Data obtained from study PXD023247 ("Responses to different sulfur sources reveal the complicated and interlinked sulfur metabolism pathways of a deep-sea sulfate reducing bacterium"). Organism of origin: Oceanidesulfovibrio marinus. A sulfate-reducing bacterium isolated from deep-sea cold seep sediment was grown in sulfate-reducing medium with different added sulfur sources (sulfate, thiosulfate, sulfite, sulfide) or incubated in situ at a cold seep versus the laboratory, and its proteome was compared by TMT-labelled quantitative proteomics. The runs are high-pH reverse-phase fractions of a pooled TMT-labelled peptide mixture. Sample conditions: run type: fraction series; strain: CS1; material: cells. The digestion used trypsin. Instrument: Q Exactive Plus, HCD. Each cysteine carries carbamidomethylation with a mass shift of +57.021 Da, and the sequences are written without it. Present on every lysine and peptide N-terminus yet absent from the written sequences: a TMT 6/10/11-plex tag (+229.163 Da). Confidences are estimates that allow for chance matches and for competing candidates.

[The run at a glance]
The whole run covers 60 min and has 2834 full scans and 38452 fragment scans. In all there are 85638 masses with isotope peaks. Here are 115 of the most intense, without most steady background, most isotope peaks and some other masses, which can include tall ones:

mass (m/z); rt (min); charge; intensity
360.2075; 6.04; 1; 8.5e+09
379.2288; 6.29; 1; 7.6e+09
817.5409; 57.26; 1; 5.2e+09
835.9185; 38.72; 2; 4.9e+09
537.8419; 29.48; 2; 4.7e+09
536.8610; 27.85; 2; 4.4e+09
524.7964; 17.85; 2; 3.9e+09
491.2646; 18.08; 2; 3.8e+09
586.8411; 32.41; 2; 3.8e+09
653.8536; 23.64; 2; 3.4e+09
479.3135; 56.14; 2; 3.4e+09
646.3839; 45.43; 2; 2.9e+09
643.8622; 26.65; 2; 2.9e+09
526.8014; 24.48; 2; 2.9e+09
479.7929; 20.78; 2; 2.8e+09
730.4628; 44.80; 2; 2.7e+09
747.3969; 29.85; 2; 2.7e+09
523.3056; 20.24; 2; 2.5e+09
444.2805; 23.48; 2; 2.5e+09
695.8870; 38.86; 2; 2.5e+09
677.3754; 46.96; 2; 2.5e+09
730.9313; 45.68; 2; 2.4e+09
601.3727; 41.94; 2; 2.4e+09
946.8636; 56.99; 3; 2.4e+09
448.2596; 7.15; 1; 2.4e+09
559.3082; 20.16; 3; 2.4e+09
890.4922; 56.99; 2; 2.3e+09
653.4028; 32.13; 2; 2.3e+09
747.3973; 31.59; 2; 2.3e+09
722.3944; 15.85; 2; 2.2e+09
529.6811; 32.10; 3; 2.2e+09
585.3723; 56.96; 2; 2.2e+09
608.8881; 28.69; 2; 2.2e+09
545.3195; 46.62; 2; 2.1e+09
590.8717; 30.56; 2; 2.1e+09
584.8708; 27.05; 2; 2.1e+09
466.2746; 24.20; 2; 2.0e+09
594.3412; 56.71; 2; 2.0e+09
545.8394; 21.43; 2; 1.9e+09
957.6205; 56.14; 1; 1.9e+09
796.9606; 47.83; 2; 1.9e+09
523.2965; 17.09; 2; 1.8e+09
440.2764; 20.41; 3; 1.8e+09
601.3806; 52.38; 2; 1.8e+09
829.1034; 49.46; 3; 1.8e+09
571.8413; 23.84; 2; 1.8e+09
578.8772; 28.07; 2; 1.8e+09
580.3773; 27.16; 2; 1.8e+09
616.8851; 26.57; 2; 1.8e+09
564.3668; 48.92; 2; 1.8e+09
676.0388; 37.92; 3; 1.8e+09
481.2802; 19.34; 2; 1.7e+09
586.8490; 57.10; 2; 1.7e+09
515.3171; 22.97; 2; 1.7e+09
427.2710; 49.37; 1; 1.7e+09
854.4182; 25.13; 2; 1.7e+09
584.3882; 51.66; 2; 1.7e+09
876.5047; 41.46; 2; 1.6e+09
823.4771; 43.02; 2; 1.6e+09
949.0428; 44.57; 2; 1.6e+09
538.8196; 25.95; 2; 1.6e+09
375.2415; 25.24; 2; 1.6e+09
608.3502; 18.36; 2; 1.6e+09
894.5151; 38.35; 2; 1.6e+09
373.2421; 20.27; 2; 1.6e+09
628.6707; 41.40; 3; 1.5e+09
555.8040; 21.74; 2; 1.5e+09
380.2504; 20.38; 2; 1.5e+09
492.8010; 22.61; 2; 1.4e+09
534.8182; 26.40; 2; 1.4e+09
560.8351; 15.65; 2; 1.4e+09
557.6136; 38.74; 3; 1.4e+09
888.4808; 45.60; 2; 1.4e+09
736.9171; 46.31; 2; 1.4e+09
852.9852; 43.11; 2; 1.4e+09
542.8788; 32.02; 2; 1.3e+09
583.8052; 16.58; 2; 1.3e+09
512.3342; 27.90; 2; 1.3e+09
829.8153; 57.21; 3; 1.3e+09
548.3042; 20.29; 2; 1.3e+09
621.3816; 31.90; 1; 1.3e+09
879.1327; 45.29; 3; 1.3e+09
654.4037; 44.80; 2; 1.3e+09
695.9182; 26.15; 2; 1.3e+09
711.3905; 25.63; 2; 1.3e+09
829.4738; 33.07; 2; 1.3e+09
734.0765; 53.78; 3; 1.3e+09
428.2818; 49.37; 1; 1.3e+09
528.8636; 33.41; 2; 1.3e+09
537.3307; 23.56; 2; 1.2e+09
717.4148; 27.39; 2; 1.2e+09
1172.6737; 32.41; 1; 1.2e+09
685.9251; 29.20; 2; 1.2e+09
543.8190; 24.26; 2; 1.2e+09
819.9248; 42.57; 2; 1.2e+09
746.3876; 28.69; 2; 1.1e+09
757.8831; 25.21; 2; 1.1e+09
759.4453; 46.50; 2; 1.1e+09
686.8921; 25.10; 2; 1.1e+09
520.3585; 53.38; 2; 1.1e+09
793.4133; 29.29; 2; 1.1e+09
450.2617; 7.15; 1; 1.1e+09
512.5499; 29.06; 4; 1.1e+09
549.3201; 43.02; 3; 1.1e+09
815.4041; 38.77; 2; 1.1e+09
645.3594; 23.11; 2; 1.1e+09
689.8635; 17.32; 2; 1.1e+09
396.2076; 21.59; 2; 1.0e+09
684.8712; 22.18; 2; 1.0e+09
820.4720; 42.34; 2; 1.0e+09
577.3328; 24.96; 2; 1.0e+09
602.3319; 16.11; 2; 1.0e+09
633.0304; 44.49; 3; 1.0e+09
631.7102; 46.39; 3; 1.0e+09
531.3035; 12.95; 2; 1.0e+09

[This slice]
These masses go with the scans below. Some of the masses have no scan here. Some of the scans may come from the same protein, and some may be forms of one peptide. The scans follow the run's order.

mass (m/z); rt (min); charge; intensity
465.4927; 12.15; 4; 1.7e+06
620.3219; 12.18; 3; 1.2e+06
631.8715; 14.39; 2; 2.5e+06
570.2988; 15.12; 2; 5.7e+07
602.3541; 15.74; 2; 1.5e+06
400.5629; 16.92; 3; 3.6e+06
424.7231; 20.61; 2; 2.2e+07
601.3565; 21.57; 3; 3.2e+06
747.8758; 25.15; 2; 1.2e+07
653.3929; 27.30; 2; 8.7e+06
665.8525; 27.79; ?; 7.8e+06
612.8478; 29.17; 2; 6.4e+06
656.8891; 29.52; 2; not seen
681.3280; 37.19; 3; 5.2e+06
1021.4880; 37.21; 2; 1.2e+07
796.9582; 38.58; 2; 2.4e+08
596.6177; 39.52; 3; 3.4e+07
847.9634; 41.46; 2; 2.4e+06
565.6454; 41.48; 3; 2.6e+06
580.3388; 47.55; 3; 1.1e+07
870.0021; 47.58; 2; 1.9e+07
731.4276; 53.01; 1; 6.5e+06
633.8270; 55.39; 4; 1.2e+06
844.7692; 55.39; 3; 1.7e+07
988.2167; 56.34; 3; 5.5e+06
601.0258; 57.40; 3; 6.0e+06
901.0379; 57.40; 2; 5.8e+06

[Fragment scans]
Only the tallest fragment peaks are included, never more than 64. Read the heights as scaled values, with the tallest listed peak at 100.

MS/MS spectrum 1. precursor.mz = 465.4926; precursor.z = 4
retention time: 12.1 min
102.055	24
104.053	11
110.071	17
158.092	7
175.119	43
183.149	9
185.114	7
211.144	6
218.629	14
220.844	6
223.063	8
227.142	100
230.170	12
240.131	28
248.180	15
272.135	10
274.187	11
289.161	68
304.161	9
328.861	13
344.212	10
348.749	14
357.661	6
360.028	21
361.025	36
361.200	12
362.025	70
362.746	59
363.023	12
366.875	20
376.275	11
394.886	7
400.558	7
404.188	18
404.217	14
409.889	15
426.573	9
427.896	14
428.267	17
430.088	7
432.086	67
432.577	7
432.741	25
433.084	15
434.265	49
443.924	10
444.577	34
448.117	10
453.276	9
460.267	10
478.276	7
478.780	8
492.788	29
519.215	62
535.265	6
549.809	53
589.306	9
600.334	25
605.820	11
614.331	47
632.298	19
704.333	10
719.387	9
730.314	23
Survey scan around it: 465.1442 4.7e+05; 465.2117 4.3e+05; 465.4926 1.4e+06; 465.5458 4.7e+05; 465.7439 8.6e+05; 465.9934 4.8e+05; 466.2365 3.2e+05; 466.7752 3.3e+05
Possible peptides:
1) KHMENELDDNR 99%
Peaks accounted for:
102.055,imm. E
104.053,imm. M
110.071,imm. H
158.092,y1-NH3
175.119,y1
230.170,intact tag
272.135,y2-NH3
289.161,y2
328.861,b4 3+
362.746,b2 2+
366.875,b5 3+
404.188,y3
409.889,b6 3+
428.267,b3 2+
492.788,b4 2+
519.215,y4
549.809,b5 2+
605.820,b6-NH3 2+
614.331,b6 2+
632.298,y5
719.387,b8-H2O 2+

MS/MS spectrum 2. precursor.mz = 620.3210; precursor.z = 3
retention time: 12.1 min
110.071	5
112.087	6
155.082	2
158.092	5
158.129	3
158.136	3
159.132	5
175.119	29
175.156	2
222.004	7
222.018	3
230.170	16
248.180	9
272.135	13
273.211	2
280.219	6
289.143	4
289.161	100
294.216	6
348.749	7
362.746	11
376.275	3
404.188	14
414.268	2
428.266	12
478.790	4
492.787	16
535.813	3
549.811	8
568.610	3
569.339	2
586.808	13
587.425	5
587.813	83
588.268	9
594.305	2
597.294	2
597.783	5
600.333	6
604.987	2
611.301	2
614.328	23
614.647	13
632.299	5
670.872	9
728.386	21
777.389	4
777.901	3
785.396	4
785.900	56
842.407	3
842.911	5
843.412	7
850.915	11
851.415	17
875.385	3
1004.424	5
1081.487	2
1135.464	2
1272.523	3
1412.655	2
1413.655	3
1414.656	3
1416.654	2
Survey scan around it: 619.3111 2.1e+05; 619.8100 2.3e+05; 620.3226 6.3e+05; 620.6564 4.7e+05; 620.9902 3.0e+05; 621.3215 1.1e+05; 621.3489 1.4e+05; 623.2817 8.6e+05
Same neutral mass as scan 1, at another charge and at about the same time. The peaks in common include scan 1's b3 2+, b4 2+, b5 2+, b6 2+, y1, y2, y3 and y5.
Possible peptides:
1) KHMENELDDNR 99%
Peaks accounted for:
110.071,imm. H
112.087,imm. R-NH3
158.092,y1-NH3
175.119,y1
230.170,intact tag
272.135,y2-NH3
289.161,y2
294.216,b1 2+
362.746,b2 2+
404.188,y3
428.266,b3 2+
492.787,b4 2+
549.811,b5 2+
587.425,b1
614.328,b6 2+
614.647,p-NH3 3+
632.299,y5
670.872,b7 2+
728.386,b8 2+
777.389,b9-NH3 2+
785.900,b9 2+
875.385,y7
1004.424,y8
1135.464,y9
1272.523,y10

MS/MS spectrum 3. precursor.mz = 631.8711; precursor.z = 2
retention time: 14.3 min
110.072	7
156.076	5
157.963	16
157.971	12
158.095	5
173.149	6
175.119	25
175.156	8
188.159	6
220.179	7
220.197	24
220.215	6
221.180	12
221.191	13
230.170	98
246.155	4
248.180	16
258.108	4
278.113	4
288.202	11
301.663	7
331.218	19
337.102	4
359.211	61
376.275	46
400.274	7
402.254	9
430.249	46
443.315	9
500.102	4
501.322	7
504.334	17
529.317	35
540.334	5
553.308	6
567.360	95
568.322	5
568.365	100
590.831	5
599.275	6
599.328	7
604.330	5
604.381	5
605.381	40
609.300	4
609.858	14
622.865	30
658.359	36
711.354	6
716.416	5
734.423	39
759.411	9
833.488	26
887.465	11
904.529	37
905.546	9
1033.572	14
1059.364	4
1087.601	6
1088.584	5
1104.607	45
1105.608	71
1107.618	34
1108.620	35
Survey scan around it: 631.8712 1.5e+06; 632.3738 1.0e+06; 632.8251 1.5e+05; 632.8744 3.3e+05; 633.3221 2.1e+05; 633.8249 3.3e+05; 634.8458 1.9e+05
Possible peptides:
1) EAVETQK 99%
Peaks accounted for:
230.170,intact tag
331.218,a1
359.211,b1
376.275,y1
402.254,a2
430.249,b2
501.322,a3
504.334,y2
529.317,b3
605.381,y3
622.865,p-H2O 2+
658.359,b4
716.416,y4-H2O
734.423,y4
759.411,b5
833.488,y5
887.465,b6
904.529,y6

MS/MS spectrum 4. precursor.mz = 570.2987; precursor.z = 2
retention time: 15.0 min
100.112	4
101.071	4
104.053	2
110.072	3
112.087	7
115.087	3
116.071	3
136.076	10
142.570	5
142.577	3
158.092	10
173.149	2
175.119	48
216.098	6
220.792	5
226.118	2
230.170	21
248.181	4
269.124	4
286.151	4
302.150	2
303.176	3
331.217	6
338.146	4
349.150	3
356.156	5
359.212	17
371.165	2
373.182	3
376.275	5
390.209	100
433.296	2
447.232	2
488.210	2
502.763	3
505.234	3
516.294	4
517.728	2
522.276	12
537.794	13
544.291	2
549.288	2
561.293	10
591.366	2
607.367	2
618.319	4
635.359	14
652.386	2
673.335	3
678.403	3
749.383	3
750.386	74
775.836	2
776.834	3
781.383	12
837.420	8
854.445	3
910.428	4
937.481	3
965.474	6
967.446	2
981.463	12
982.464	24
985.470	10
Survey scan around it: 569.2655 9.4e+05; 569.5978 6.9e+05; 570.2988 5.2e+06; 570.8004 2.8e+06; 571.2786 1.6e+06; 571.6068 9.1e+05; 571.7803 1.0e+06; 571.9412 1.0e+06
Possible peptides:
1) EYLDSQR 99%
Peaks accounted for:
101.071,imm. Q
112.087,imm. R-NH3
136.076,imm. Y
158.092,y1-NH3
175.119,y1
216.098,int SQ
230.170,intact tag
286.151,y2-NH3
303.176,y2
331.217,a1
359.212,b1
373.182,y3-NH3
390.209,y3
488.210,y4-NH3
505.234,y4
522.276,b2
561.293,p-H2O 2+
607.367,a3
618.319,y5
635.359,b3
750.386,b4
781.383,y6
837.420,b5
937.481,a6
965.474,b6

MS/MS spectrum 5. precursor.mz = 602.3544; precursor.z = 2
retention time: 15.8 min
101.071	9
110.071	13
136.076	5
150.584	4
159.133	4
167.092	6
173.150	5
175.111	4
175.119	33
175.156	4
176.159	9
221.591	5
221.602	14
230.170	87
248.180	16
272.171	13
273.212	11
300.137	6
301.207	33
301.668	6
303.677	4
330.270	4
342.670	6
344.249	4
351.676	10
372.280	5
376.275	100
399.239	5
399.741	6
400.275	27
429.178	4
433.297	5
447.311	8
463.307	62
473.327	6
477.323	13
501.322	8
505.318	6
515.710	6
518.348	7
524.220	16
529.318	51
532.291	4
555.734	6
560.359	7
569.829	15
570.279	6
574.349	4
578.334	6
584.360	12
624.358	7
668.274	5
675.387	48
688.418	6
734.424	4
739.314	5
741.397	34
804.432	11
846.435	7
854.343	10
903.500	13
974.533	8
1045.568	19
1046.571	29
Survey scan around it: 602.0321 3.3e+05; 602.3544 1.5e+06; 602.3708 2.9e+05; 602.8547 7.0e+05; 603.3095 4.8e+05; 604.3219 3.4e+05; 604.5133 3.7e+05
Possible peptides:
1) AVEPDSK 99%
Peaks accounted for:
230.170,intact tag
273.212,a1
301.207,b1
372.280,a2
376.275,y1
400.275,b2
463.307,y2
501.322,a3
529.318,b3
578.334,y3
675.387,y4
741.397,b5
804.432,y5
903.500,y6

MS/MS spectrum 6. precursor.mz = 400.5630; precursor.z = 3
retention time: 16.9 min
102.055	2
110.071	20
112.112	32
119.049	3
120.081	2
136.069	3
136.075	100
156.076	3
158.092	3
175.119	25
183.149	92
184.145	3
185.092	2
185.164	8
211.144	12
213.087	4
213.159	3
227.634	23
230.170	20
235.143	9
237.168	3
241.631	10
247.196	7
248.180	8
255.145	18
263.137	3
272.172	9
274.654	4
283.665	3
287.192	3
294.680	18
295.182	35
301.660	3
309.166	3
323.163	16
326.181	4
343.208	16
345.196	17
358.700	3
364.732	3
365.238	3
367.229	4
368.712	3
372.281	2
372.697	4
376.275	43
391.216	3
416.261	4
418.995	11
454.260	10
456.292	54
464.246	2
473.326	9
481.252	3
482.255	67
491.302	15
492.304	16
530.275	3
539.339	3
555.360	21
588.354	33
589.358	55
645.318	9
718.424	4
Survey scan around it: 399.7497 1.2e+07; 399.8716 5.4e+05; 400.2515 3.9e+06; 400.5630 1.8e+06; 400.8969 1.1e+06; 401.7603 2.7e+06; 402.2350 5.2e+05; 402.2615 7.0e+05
Possible peptides:
1) DHYVIAPR 99%
Peaks accounted for:
110.071,imm. H
136.075,imm. Y
158.092,y1-NH3
175.119,y1
185.164,int VI-CO
213.159,int VI
230.170,intact tag
235.143,int YV-CO
241.631,b2 2+
255.145,y2-NH3
263.137,int YV
272.172,y2
323.163,b3 2+
326.181,y3-NH3
343.208,y3
345.196,b1
372.697,b4 2+
454.260,a2
456.292,y4
464.246,b2-H2O
482.255,b2
555.360,y5
645.318,b3
718.424,y6

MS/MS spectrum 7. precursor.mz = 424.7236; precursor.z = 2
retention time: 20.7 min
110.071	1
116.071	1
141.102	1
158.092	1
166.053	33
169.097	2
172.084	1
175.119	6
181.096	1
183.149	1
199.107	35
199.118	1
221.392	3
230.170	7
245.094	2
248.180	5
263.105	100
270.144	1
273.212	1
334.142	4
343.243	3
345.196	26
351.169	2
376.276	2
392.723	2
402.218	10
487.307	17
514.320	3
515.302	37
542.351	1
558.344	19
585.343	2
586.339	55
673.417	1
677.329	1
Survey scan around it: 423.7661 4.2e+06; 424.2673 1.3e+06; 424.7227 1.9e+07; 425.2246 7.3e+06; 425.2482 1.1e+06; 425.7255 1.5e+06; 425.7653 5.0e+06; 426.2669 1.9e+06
Possible peptides: none found

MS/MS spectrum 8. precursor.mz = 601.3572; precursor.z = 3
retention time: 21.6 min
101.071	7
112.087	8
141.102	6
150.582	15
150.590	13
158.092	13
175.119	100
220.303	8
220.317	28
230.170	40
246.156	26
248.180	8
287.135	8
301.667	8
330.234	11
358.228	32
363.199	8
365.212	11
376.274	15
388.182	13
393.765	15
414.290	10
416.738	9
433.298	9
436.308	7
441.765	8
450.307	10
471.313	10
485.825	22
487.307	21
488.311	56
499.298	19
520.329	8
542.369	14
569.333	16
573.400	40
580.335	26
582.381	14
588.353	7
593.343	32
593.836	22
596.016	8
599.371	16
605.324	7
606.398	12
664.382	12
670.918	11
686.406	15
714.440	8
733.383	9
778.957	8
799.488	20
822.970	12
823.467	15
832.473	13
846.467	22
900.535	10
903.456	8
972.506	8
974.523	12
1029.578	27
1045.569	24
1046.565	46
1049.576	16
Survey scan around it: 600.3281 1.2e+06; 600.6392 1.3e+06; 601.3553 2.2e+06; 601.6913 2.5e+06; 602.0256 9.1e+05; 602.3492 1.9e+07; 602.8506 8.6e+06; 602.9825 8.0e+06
Possible peptides:
1) KAQIALQESEAR 99%
Peaks accounted for:
101.071,imm. Q
112.087,imm. R-NH3
158.092,y1-NH3
175.119,y1
230.170,intact tag
246.156,y2
287.135,y5-H2O 2+
393.765,b3 2+
450.307,b4 2+
485.825,b5 2+
542.369,b6 2+
606.398,b7 2+
670.918,b8 2+
714.440,b9 2+
778.957,b10 2+
903.456,y8
Looks chimeric with: IAPAM[Oxidation]DQPAGSSGK/3 at m/z 602.00, with y1 376.274, b2 414.290, y2 433.298, y3 520.329, b4 582.381, y5 664.382, y7 832.473, b7 972.506

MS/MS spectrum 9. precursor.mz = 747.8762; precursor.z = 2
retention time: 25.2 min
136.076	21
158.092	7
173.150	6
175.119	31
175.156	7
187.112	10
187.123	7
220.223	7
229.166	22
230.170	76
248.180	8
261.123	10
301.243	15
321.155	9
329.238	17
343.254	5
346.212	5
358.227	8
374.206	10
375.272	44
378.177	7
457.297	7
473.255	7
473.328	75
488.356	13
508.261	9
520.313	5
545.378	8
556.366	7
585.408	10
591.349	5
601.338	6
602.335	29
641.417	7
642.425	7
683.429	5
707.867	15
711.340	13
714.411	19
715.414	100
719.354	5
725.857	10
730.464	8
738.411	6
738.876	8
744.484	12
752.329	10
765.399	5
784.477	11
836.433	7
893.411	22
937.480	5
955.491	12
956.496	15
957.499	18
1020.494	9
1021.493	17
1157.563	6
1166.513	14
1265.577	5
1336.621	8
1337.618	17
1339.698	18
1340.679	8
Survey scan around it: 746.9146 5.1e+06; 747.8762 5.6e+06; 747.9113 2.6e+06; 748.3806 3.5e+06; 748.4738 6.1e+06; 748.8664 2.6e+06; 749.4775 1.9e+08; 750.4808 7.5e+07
Possible peptides:
1) VGTDYATYGYR 99%
Peaks accounted for:
136.076,imm. Y
158.092,y1-NH3
175.119,y1
230.170,intact tag
301.243,a1
321.155,y2-NH3
329.238,b1
378.177,y3-NH3
602.335,b4
738.876,p-H2O 2+
765.399,b5
836.433,b6
893.411,y7
937.480,b7
1157.563,b9
1166.513,y10

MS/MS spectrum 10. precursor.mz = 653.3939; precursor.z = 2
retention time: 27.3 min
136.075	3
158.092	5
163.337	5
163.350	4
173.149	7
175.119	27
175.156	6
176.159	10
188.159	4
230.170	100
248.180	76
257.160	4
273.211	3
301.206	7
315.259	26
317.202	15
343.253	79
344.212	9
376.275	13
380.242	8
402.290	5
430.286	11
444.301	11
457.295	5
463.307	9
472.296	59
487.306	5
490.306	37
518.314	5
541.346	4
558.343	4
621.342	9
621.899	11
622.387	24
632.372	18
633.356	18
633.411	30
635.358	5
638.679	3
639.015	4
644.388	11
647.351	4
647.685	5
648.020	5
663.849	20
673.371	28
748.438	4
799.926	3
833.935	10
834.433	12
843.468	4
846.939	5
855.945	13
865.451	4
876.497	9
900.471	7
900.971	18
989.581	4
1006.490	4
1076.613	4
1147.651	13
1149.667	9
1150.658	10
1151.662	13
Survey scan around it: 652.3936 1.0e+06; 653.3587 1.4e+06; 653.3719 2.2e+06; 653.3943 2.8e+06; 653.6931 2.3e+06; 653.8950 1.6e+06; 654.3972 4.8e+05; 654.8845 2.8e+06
Possible peptides:
1) SLGADGLSK 99%
Peaks accounted for:
230.170,intact tag
317.202,b1
376.275,y1
402.290,a2
430.286,b2
463.307,y2
487.306,b3
558.343,b4
633.411,y4
644.388,p-H2O 2+
673.371,b5
748.438,y5
843.468,b7
876.497,y7
989.581,y8

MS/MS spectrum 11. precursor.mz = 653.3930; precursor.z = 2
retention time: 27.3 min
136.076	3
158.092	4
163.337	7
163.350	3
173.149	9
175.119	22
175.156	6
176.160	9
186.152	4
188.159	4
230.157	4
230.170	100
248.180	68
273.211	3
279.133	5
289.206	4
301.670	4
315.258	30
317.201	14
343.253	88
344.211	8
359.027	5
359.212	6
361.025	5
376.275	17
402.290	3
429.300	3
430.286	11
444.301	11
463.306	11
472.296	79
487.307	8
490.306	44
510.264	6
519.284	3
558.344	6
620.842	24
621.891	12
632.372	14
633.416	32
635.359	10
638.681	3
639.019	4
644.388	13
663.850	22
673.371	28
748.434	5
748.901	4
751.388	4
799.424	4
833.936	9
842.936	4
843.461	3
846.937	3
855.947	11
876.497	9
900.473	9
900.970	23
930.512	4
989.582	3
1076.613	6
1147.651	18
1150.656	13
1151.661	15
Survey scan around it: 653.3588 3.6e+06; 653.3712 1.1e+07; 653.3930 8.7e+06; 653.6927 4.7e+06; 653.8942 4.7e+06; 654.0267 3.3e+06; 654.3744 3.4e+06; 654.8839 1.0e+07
Same precursor as scan 10 and at about the same time. The peaks in common include scan 10's b4, b5, y1, y2, y4, y5, y7 and y8.
Possible peptides:
1) SLGADGLSK 99%
Peaks accounted for:
230.170,intact tag
289.206,a1
317.201,b1
376.275,y1
402.290,a2
430.286,b2
463.306,y2
487.307,b3
558.344,b4
633.416,y4
644.388,p-H2O 2+
673.371,b5
748.434,y5
876.497,y7
930.512,b8
989.582,y8

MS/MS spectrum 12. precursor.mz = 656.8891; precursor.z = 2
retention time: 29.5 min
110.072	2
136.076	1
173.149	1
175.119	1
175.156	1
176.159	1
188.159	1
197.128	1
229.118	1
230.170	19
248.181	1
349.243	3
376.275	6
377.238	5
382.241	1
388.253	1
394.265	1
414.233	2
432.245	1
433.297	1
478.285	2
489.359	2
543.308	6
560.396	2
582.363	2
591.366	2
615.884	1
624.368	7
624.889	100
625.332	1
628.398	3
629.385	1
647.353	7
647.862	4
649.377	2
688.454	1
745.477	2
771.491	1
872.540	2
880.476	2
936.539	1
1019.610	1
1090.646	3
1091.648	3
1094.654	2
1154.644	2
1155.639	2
Possible peptides:
1) FTM[Oxidation]QALK 90%
Peaks accounted for:
230.170,intact tag
349.243,a1
376.275,y1
377.238,b1
478.285,b2
489.359,y2
560.396,y3
624.889,p-CH4SO 2+
688.454,y4
771.491,y5-CH4SO
872.540,y6-CH4SO
936.539,y6

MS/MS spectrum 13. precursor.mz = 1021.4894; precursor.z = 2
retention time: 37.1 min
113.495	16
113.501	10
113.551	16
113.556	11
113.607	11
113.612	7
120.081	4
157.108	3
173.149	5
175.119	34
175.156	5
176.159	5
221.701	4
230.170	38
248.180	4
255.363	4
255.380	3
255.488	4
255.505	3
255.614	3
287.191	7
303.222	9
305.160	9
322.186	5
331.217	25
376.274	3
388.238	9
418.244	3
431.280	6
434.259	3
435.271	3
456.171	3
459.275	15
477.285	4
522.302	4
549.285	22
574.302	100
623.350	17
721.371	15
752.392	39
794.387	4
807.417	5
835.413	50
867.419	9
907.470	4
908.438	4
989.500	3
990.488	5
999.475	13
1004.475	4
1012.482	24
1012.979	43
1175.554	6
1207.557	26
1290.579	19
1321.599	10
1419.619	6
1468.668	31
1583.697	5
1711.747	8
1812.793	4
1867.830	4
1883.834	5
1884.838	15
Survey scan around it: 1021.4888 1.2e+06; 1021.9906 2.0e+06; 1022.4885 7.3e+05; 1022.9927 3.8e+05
Possible peptides:
1) TGADFNPNEDETSLFR 99%
Peaks accounted for:
120.081,imm. F
157.108,y1-H2O
175.119,y1
230.170,intact tag
303.222,a1
305.160,y2-NH3
322.186,y2
331.217,b1
388.238,b2
418.244,y3-NH3
431.280,a3
435.271,y3
456.171,int PNED
459.275,b3
522.302,y4
574.302,b4
623.350,y5
721.371,b5
752.392,y6
807.417,a6
835.413,b6
867.419,y7
1012.482,p-H2O 2+
1012.979,p-NH3 2+
1175.554,b9
1207.557,y10
1290.579,b10
1321.599,y11
1419.619,b11
1468.668,y12
1583.697,y13
1711.747,y15

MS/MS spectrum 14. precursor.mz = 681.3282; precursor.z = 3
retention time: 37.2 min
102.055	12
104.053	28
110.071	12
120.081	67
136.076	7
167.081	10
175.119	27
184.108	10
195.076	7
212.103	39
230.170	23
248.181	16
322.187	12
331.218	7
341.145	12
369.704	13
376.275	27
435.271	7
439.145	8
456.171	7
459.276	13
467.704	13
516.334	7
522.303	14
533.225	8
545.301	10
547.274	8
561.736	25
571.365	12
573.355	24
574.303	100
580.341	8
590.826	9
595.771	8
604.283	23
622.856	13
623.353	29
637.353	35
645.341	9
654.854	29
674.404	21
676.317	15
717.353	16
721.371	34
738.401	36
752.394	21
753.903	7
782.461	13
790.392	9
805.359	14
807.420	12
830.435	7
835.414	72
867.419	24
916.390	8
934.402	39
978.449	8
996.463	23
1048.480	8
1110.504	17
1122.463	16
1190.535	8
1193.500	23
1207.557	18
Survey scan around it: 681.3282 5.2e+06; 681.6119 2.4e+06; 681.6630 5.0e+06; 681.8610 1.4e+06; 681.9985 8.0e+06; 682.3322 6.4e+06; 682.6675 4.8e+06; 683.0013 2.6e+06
The same neutral mass as scan 13, in a different charge state and at about the same time. Shared peaks include scan 13's y1, y2, y3, y4, y5, y6, y7 and y10.
Possible peptides:
1) TGADFNPNEDETSLFR 99%
Peaks accounted for:
102.055,imm. E
120.081,imm. F
175.119,y1
184.108,int NP-CO
212.103,int NP
230.170,intact tag
322.187,y2
331.218,b1
341.145,int PNE
435.271,y3
456.171,int PNED
459.276,b3
522.303,y4
574.303,b4
595.771,y10-NH3 2+
604.283,y10 2+
623.353,y5
721.371,b5
752.394,y6
807.420,a6
835.414,b6
867.419,y7
978.449,y8-H2O
996.463,y8
1110.504,y9
1190.535,y10-NH3
1207.557,y10

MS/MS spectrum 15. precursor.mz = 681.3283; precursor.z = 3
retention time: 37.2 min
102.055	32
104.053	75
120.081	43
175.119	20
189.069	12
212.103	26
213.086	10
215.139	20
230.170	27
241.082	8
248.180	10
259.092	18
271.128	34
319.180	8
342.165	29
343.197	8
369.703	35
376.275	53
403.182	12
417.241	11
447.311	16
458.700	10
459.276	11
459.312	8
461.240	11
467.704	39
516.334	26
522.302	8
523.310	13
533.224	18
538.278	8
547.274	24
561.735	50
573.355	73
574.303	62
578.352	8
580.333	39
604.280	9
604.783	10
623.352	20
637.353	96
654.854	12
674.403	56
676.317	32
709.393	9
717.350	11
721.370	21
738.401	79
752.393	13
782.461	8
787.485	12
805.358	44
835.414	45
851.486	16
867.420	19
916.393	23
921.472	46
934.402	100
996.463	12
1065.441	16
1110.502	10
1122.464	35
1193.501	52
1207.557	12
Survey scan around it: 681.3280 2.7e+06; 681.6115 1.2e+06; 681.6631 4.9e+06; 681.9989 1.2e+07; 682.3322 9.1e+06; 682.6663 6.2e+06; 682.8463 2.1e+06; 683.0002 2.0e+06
The same precursor as scan 14 and at about the same time. Shared peaks include that scan's y4, y5, y6, y7, y8, y9, y10 and y10 2+.
Possible peptides:
1) TGADFNPNEDETSLFR 99%
Peaks accounted for:
102.055,imm. E
120.081,imm. F
175.119,y1
230.170,intact tag
459.276,b3
522.302,y4
574.303,b4
604.280,y10 2+
604.783,y10 2+ iso1
623.352,y5
721.370,b5
752.393,y6
835.414,b6
867.420,y7
996.463,y8
1110.502,y9
1207.557,y10

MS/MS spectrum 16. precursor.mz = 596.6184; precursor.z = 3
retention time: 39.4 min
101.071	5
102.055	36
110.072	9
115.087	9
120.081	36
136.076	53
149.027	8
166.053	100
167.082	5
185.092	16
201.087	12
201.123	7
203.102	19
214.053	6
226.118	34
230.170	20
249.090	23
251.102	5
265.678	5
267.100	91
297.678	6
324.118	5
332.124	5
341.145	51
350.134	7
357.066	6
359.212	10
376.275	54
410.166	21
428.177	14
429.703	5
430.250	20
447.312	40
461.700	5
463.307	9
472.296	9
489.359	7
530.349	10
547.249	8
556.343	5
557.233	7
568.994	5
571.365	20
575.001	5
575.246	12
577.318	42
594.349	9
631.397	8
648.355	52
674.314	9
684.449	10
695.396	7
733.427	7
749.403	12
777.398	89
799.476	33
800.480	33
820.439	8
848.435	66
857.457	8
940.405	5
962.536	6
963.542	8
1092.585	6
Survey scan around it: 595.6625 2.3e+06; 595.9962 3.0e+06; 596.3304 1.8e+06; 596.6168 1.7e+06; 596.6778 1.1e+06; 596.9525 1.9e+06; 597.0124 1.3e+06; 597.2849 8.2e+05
Possible peptides: no reliable match

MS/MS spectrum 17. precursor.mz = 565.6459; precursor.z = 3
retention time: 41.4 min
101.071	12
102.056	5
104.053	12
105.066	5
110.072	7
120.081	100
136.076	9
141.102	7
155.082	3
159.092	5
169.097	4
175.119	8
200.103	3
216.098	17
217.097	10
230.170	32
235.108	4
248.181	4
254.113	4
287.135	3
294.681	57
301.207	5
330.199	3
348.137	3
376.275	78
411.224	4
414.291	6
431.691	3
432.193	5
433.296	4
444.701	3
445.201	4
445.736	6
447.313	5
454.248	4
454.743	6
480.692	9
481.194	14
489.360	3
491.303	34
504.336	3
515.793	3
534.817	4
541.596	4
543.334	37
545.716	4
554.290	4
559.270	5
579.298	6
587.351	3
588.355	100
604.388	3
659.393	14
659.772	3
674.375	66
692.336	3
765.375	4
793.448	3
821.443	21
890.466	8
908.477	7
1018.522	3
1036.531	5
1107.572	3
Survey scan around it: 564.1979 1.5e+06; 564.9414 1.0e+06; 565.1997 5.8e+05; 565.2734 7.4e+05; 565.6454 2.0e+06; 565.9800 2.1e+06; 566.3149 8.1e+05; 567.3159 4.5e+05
Possible peptides:
1) ALEMFSQAPDK 99%
Peaks accounted for:
101.071,imm. Q
102.056,imm. E
104.053,imm. M
120.081,imm. F
141.102,int AP-CO
169.097,int AP
200.103,int QA
216.098,int SQ
217.097,int FS-H2O
230.170,intact tag
235.108,int FS
287.135,int SQA
294.681,y3 2+
301.207,b1
330.199,y4 2+
376.275,y1
414.291,b2
491.303,y2
543.334,b3
588.355,y3
659.393,y4
674.375,b4
793.448,a5
821.443,b5
890.466,b6-H2O
908.477,b6
1018.522,b7-H2O
1036.531,b7
1107.572,b8

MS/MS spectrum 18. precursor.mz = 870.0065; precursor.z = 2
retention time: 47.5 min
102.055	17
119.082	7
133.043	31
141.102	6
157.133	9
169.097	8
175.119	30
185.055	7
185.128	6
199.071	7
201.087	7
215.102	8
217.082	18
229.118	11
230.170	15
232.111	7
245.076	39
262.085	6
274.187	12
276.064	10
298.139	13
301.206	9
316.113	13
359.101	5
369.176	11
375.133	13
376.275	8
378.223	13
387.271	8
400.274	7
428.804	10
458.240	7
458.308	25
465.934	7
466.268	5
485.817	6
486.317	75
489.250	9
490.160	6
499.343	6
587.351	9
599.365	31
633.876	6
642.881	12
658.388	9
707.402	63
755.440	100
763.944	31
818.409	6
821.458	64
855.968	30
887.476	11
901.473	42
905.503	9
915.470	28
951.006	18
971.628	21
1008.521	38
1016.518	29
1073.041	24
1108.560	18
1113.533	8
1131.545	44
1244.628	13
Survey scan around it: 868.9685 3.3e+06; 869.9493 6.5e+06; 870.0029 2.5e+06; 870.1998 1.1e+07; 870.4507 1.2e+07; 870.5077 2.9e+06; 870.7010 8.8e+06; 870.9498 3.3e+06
Possible peptides:
1) SGDLTDVAYVLK 55%
Peaks accounted for:
230.170,intact tag
376.275,y1
489.250,b3
818.409,b6

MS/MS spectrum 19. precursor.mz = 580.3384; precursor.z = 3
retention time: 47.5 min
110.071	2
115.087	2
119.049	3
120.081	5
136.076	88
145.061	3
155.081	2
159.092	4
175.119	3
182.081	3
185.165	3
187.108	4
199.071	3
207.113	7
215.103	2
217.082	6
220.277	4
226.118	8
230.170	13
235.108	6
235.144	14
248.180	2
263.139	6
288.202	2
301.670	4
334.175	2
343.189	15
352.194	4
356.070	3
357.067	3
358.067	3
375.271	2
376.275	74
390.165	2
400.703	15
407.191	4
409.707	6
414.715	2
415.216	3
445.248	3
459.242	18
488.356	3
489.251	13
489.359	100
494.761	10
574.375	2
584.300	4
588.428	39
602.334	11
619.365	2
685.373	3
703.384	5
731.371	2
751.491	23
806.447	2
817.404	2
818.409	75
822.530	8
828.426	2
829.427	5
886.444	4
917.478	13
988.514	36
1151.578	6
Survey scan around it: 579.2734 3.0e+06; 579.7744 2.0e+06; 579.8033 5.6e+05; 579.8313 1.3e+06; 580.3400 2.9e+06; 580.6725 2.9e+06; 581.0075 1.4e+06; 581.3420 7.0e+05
Possible peptides:
1) SGDLTDVAYVLK 99%
Peaks accounted for:
136.076,imm. Y
187.108,int DV-CO
199.071,int TD-H2O
207.113,int AY-CO
215.103,int DV
217.082,int TD
230.170,intact tag
235.108,int AY
235.144,int YV-CO
263.139,int YV
334.175,int VAY
376.275,y1
489.251,b3
489.359,y2
588.428,y3
602.334,b4
685.373,b5-H2O
703.384,b5
751.491,y4
818.409,b6
822.530,y5
917.478,b7
988.514,b8
1151.578,b9

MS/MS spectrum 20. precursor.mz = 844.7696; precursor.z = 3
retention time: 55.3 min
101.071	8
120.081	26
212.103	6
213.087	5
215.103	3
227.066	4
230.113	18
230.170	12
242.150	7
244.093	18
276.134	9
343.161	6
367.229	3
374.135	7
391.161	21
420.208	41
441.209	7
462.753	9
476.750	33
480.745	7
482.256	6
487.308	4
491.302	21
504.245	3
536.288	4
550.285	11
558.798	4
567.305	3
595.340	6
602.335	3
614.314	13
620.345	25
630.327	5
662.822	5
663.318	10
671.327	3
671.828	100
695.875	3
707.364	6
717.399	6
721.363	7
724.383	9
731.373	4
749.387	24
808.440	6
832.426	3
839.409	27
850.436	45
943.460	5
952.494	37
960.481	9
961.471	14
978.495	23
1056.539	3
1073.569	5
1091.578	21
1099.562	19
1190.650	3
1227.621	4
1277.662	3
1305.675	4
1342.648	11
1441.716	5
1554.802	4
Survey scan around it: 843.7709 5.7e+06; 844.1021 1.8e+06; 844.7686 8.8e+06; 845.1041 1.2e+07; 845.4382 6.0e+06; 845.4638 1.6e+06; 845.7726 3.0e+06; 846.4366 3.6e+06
Possible peptides:
1) HDIEDLFQDVLQTEEKD 99%
Peaks accounted for:
101.071,imm. Q
120.081,imm. F
212.103,int QT-H2O
215.103,int DV
230.113,int QT
230.170,intact tag
242.150,int LQ
244.093,int QD
276.134,int FQ
343.161,int QDV
367.229,b1
391.161,int FQD
420.208,b5 2+
476.750,b6 2+
480.745,y6-H2O 2+
482.256,b2
487.308,int EK
491.302,y2
504.245,int DLFQ
550.285,b7 2+
595.340,b3
602.335,y3-H2O
614.314,b8 2+
620.345,y3
662.822,b9-H2O 2+
663.318,b9-NH3 2+
671.828,b9 2+
717.399,int TEEK
721.363,b10 2+
724.383,b4
731.373,y4-H2O
749.387,y4
832.426,y5-H2O
839.409,b5
850.436,y5
952.494,b6
960.481,y6-H2O
961.471,y6-NH3
978.495,y6
1073.569,y7-H2O
1091.578,y7
1099.562,b7
1190.650,y8
1227.621,b8
1305.675,y9
1342.648,b9
1441.716,b10
1554.802,b11

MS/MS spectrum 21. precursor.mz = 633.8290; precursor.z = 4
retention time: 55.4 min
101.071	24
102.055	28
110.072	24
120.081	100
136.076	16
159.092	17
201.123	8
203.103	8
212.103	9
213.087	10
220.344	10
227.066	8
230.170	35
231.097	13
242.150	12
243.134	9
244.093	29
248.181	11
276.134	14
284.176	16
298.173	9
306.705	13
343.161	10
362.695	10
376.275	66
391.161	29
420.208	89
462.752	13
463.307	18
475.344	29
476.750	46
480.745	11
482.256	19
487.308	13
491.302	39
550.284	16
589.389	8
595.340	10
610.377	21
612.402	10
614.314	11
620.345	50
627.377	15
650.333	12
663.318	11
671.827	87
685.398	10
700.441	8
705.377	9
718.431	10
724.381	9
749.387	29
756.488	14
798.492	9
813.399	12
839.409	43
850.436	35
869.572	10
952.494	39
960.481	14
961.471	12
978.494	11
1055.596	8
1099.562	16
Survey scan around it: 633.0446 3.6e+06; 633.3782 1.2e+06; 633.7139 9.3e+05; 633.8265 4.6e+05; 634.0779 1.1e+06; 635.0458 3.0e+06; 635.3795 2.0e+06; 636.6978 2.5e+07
Same neutral mass as scan 20, at another charge and at about the same time. Recurring here: that scan's b7 2+, b8 2+, b9 2+, y2, y3, y4, y5 and y6.
Possible peptides:
1) HDIEDLFQDVLQTEEKD 99%
Peaks accounted for:
101.071,imm. Q
102.055,imm. E
110.072,imm. H
120.081,imm. F
203.103,int TE-CO
213.087,int TE-H2O
230.170,intact tag
231.097,int TE
242.150,int LQ
243.134,int IE
244.093,int QD
276.134,int FQ
298.173,b3 2+
343.161,int QDV
362.695,b4 2+
391.161,int FQD
420.208,b5 2+
476.750,b6 2+
480.745,y6-H2O 2+
482.256,b2
487.308,int EK
491.302,y2
550.284,b7 2+
595.340,b3
614.314,b8 2+
620.345,y3
663.318,b9-NH3 2+
671.827,b9 2+
724.381,b4
749.387,y4
839.409,b5
850.436,y5
952.494,b6
960.481,y6-H2O
961.471,y6-NH3
978.494,y6
1099.562,b7

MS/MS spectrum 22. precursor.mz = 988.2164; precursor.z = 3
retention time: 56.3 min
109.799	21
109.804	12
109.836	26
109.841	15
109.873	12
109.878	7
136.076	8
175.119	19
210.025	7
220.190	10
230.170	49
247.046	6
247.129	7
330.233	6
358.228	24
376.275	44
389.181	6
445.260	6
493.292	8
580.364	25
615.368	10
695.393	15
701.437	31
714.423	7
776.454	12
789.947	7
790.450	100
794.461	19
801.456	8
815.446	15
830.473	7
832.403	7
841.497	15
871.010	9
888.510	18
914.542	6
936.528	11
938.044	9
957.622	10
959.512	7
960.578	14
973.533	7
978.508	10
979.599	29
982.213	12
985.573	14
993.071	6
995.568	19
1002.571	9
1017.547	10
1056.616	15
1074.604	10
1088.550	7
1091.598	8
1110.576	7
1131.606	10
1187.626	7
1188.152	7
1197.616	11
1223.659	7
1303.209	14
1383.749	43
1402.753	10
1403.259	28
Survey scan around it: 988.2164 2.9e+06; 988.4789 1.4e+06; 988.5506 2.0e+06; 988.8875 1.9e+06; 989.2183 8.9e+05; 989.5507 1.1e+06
Possible peptides:
1) QSGLAEYLMKPVVEEELAQTIR 99%
Peaks accounted for:
136.076,imm. Y
175.119,y1
230.170,intact tag
330.233,a1
358.228,b1
445.260,b2
615.368,b4
701.437,y6
790.450,b10 2+
815.446,b6
830.473,y7
871.010,y13 2+
888.510,b12 2+
936.528,y14 2+
938.044,b13 2+
959.512,y8
978.508,b7
982.213,p-H2O 3+
993.071,y15 2+
1002.571,b14 2+
1074.604,y16 2+
1088.550,y9
1091.598,b8
1131.606,b16 2+
1187.626,y10
1188.152,b17 2+
1223.659,b18 2+
1303.209,y21 2+
1383.749,y12

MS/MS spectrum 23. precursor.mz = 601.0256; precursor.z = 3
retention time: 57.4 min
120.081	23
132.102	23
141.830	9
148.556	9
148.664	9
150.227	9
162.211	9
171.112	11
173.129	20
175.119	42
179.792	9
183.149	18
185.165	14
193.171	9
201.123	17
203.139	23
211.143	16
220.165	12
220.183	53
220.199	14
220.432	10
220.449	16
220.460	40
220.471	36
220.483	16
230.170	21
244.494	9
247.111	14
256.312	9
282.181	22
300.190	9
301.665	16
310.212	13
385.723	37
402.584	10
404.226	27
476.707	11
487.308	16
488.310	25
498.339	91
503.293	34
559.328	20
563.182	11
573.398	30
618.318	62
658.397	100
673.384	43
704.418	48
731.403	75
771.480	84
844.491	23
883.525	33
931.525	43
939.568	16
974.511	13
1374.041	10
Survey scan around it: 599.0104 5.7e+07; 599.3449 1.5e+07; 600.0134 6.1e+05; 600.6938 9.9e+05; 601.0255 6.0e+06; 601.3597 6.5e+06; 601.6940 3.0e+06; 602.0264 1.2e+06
Possible peptides:
1) LDTVLVSLLDVTQR 99%
Peaks accounted for:
175.119,y1
230.170,intact tag
282.181,int LVS-H2O
300.190,int LVS
404.226,y3
503.293,y4
559.328,b3
618.318,y5
658.397,b4
731.403,y6
771.480,b5
844.491,y7
931.525,y8
939.568,b7-H2O

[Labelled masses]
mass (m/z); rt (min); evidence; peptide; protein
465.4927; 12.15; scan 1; KHMENELDDNR; histidine kinase (A0A6P1ZL03)
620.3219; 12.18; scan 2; KHMENELDDNR; histidine kinase (A0A6P1ZL03)
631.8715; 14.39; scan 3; EAVETQK; histidine kinase (A0A6P1ZL03)
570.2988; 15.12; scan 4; EYLDSQR; histidine kinase (A0A6P1ZL03)
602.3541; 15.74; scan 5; AVEPDSK; histidine kinase (A0A6P1ZL03)
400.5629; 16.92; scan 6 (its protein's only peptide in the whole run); DHYVIAPR; N-acetyltransferase (A0A6P1ZIR3) (rests on one peptide)
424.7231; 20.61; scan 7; unlabelled; -
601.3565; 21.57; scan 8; KAQIALQESEAR; histidine kinase (A0A6P1ZL03)
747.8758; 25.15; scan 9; VGTDYATYGYR; histidine kinase (A0A6P1ZL03)
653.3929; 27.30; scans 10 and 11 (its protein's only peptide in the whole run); SLGADGLSK; Replication initiator protein A (A0ABX6NDR0) (rests on one peptide)
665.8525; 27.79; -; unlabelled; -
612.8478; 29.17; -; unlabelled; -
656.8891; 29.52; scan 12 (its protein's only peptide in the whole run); FTM[Oxidation]QALK; Hydrogenase (A0A6P1ZBM7) (rests on one peptide)
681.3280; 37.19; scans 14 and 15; TGADFNPNEDETSLFR; histidine kinase (A0A6P1ZL03)
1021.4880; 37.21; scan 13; TGADFNPNEDETSLFR; histidine kinase (A0A6P1ZL03)
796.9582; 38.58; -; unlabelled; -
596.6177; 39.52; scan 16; unlabelled; -
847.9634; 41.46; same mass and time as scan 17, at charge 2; ALEMFSQAPDK; histidine kinase (A0A6P1ZL03)
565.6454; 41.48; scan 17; ALEMFSQAPDK; histidine kinase (A0A6P1ZL03)
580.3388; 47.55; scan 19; SGDLTDVAYVLK; CarD family transcriptional regulator (A0ABX6NCC9)
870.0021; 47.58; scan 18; SGDLTDVAYVLK (uncertain); CarD family transcriptional regulator (A0ABX6NCC9), if the peptide is right
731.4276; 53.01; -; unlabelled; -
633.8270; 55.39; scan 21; HDIEDLFQDVLQTEEKD; CarD family transcriptional regulator (A0ABX6NCC9)
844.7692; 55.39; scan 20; HDIEDLFQDVLQTEEKD; CarD family transcriptional regulator (A0ABX6NCC9)
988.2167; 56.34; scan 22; QSGLAEYLMKPVVEEELAQTIR; histidine kinase (A0A6P1ZL03)
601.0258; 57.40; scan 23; LDTVLVSLLDVTQR; histidine kinase (A0A6P1ZL03)
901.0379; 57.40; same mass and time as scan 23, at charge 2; LDTVLVSLLDVTQR; histidine kinase (A0A6P1ZL03)

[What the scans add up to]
- Scans 1, 2, 3, 4, 5, 8, 9, 13, 14, 15, 17, 22 and 23: 10 peptides of histidine kinase (DQK91_00690, A0A6P1ZL03). These scans cover residues 117-123, 129-139, 291-302, 324-330, 436-460, 505-520, 624-630, 884-894 and 942-963 of its 970 residues.
- Scans 19, 20 and 21: 2 peptides of CarD family transcriptional regulator (E8L03_04595, A0ABX6NCC9). These scans cover residues 100-111 and 154-170 of its 170 residues. Scan 18 may belong here too.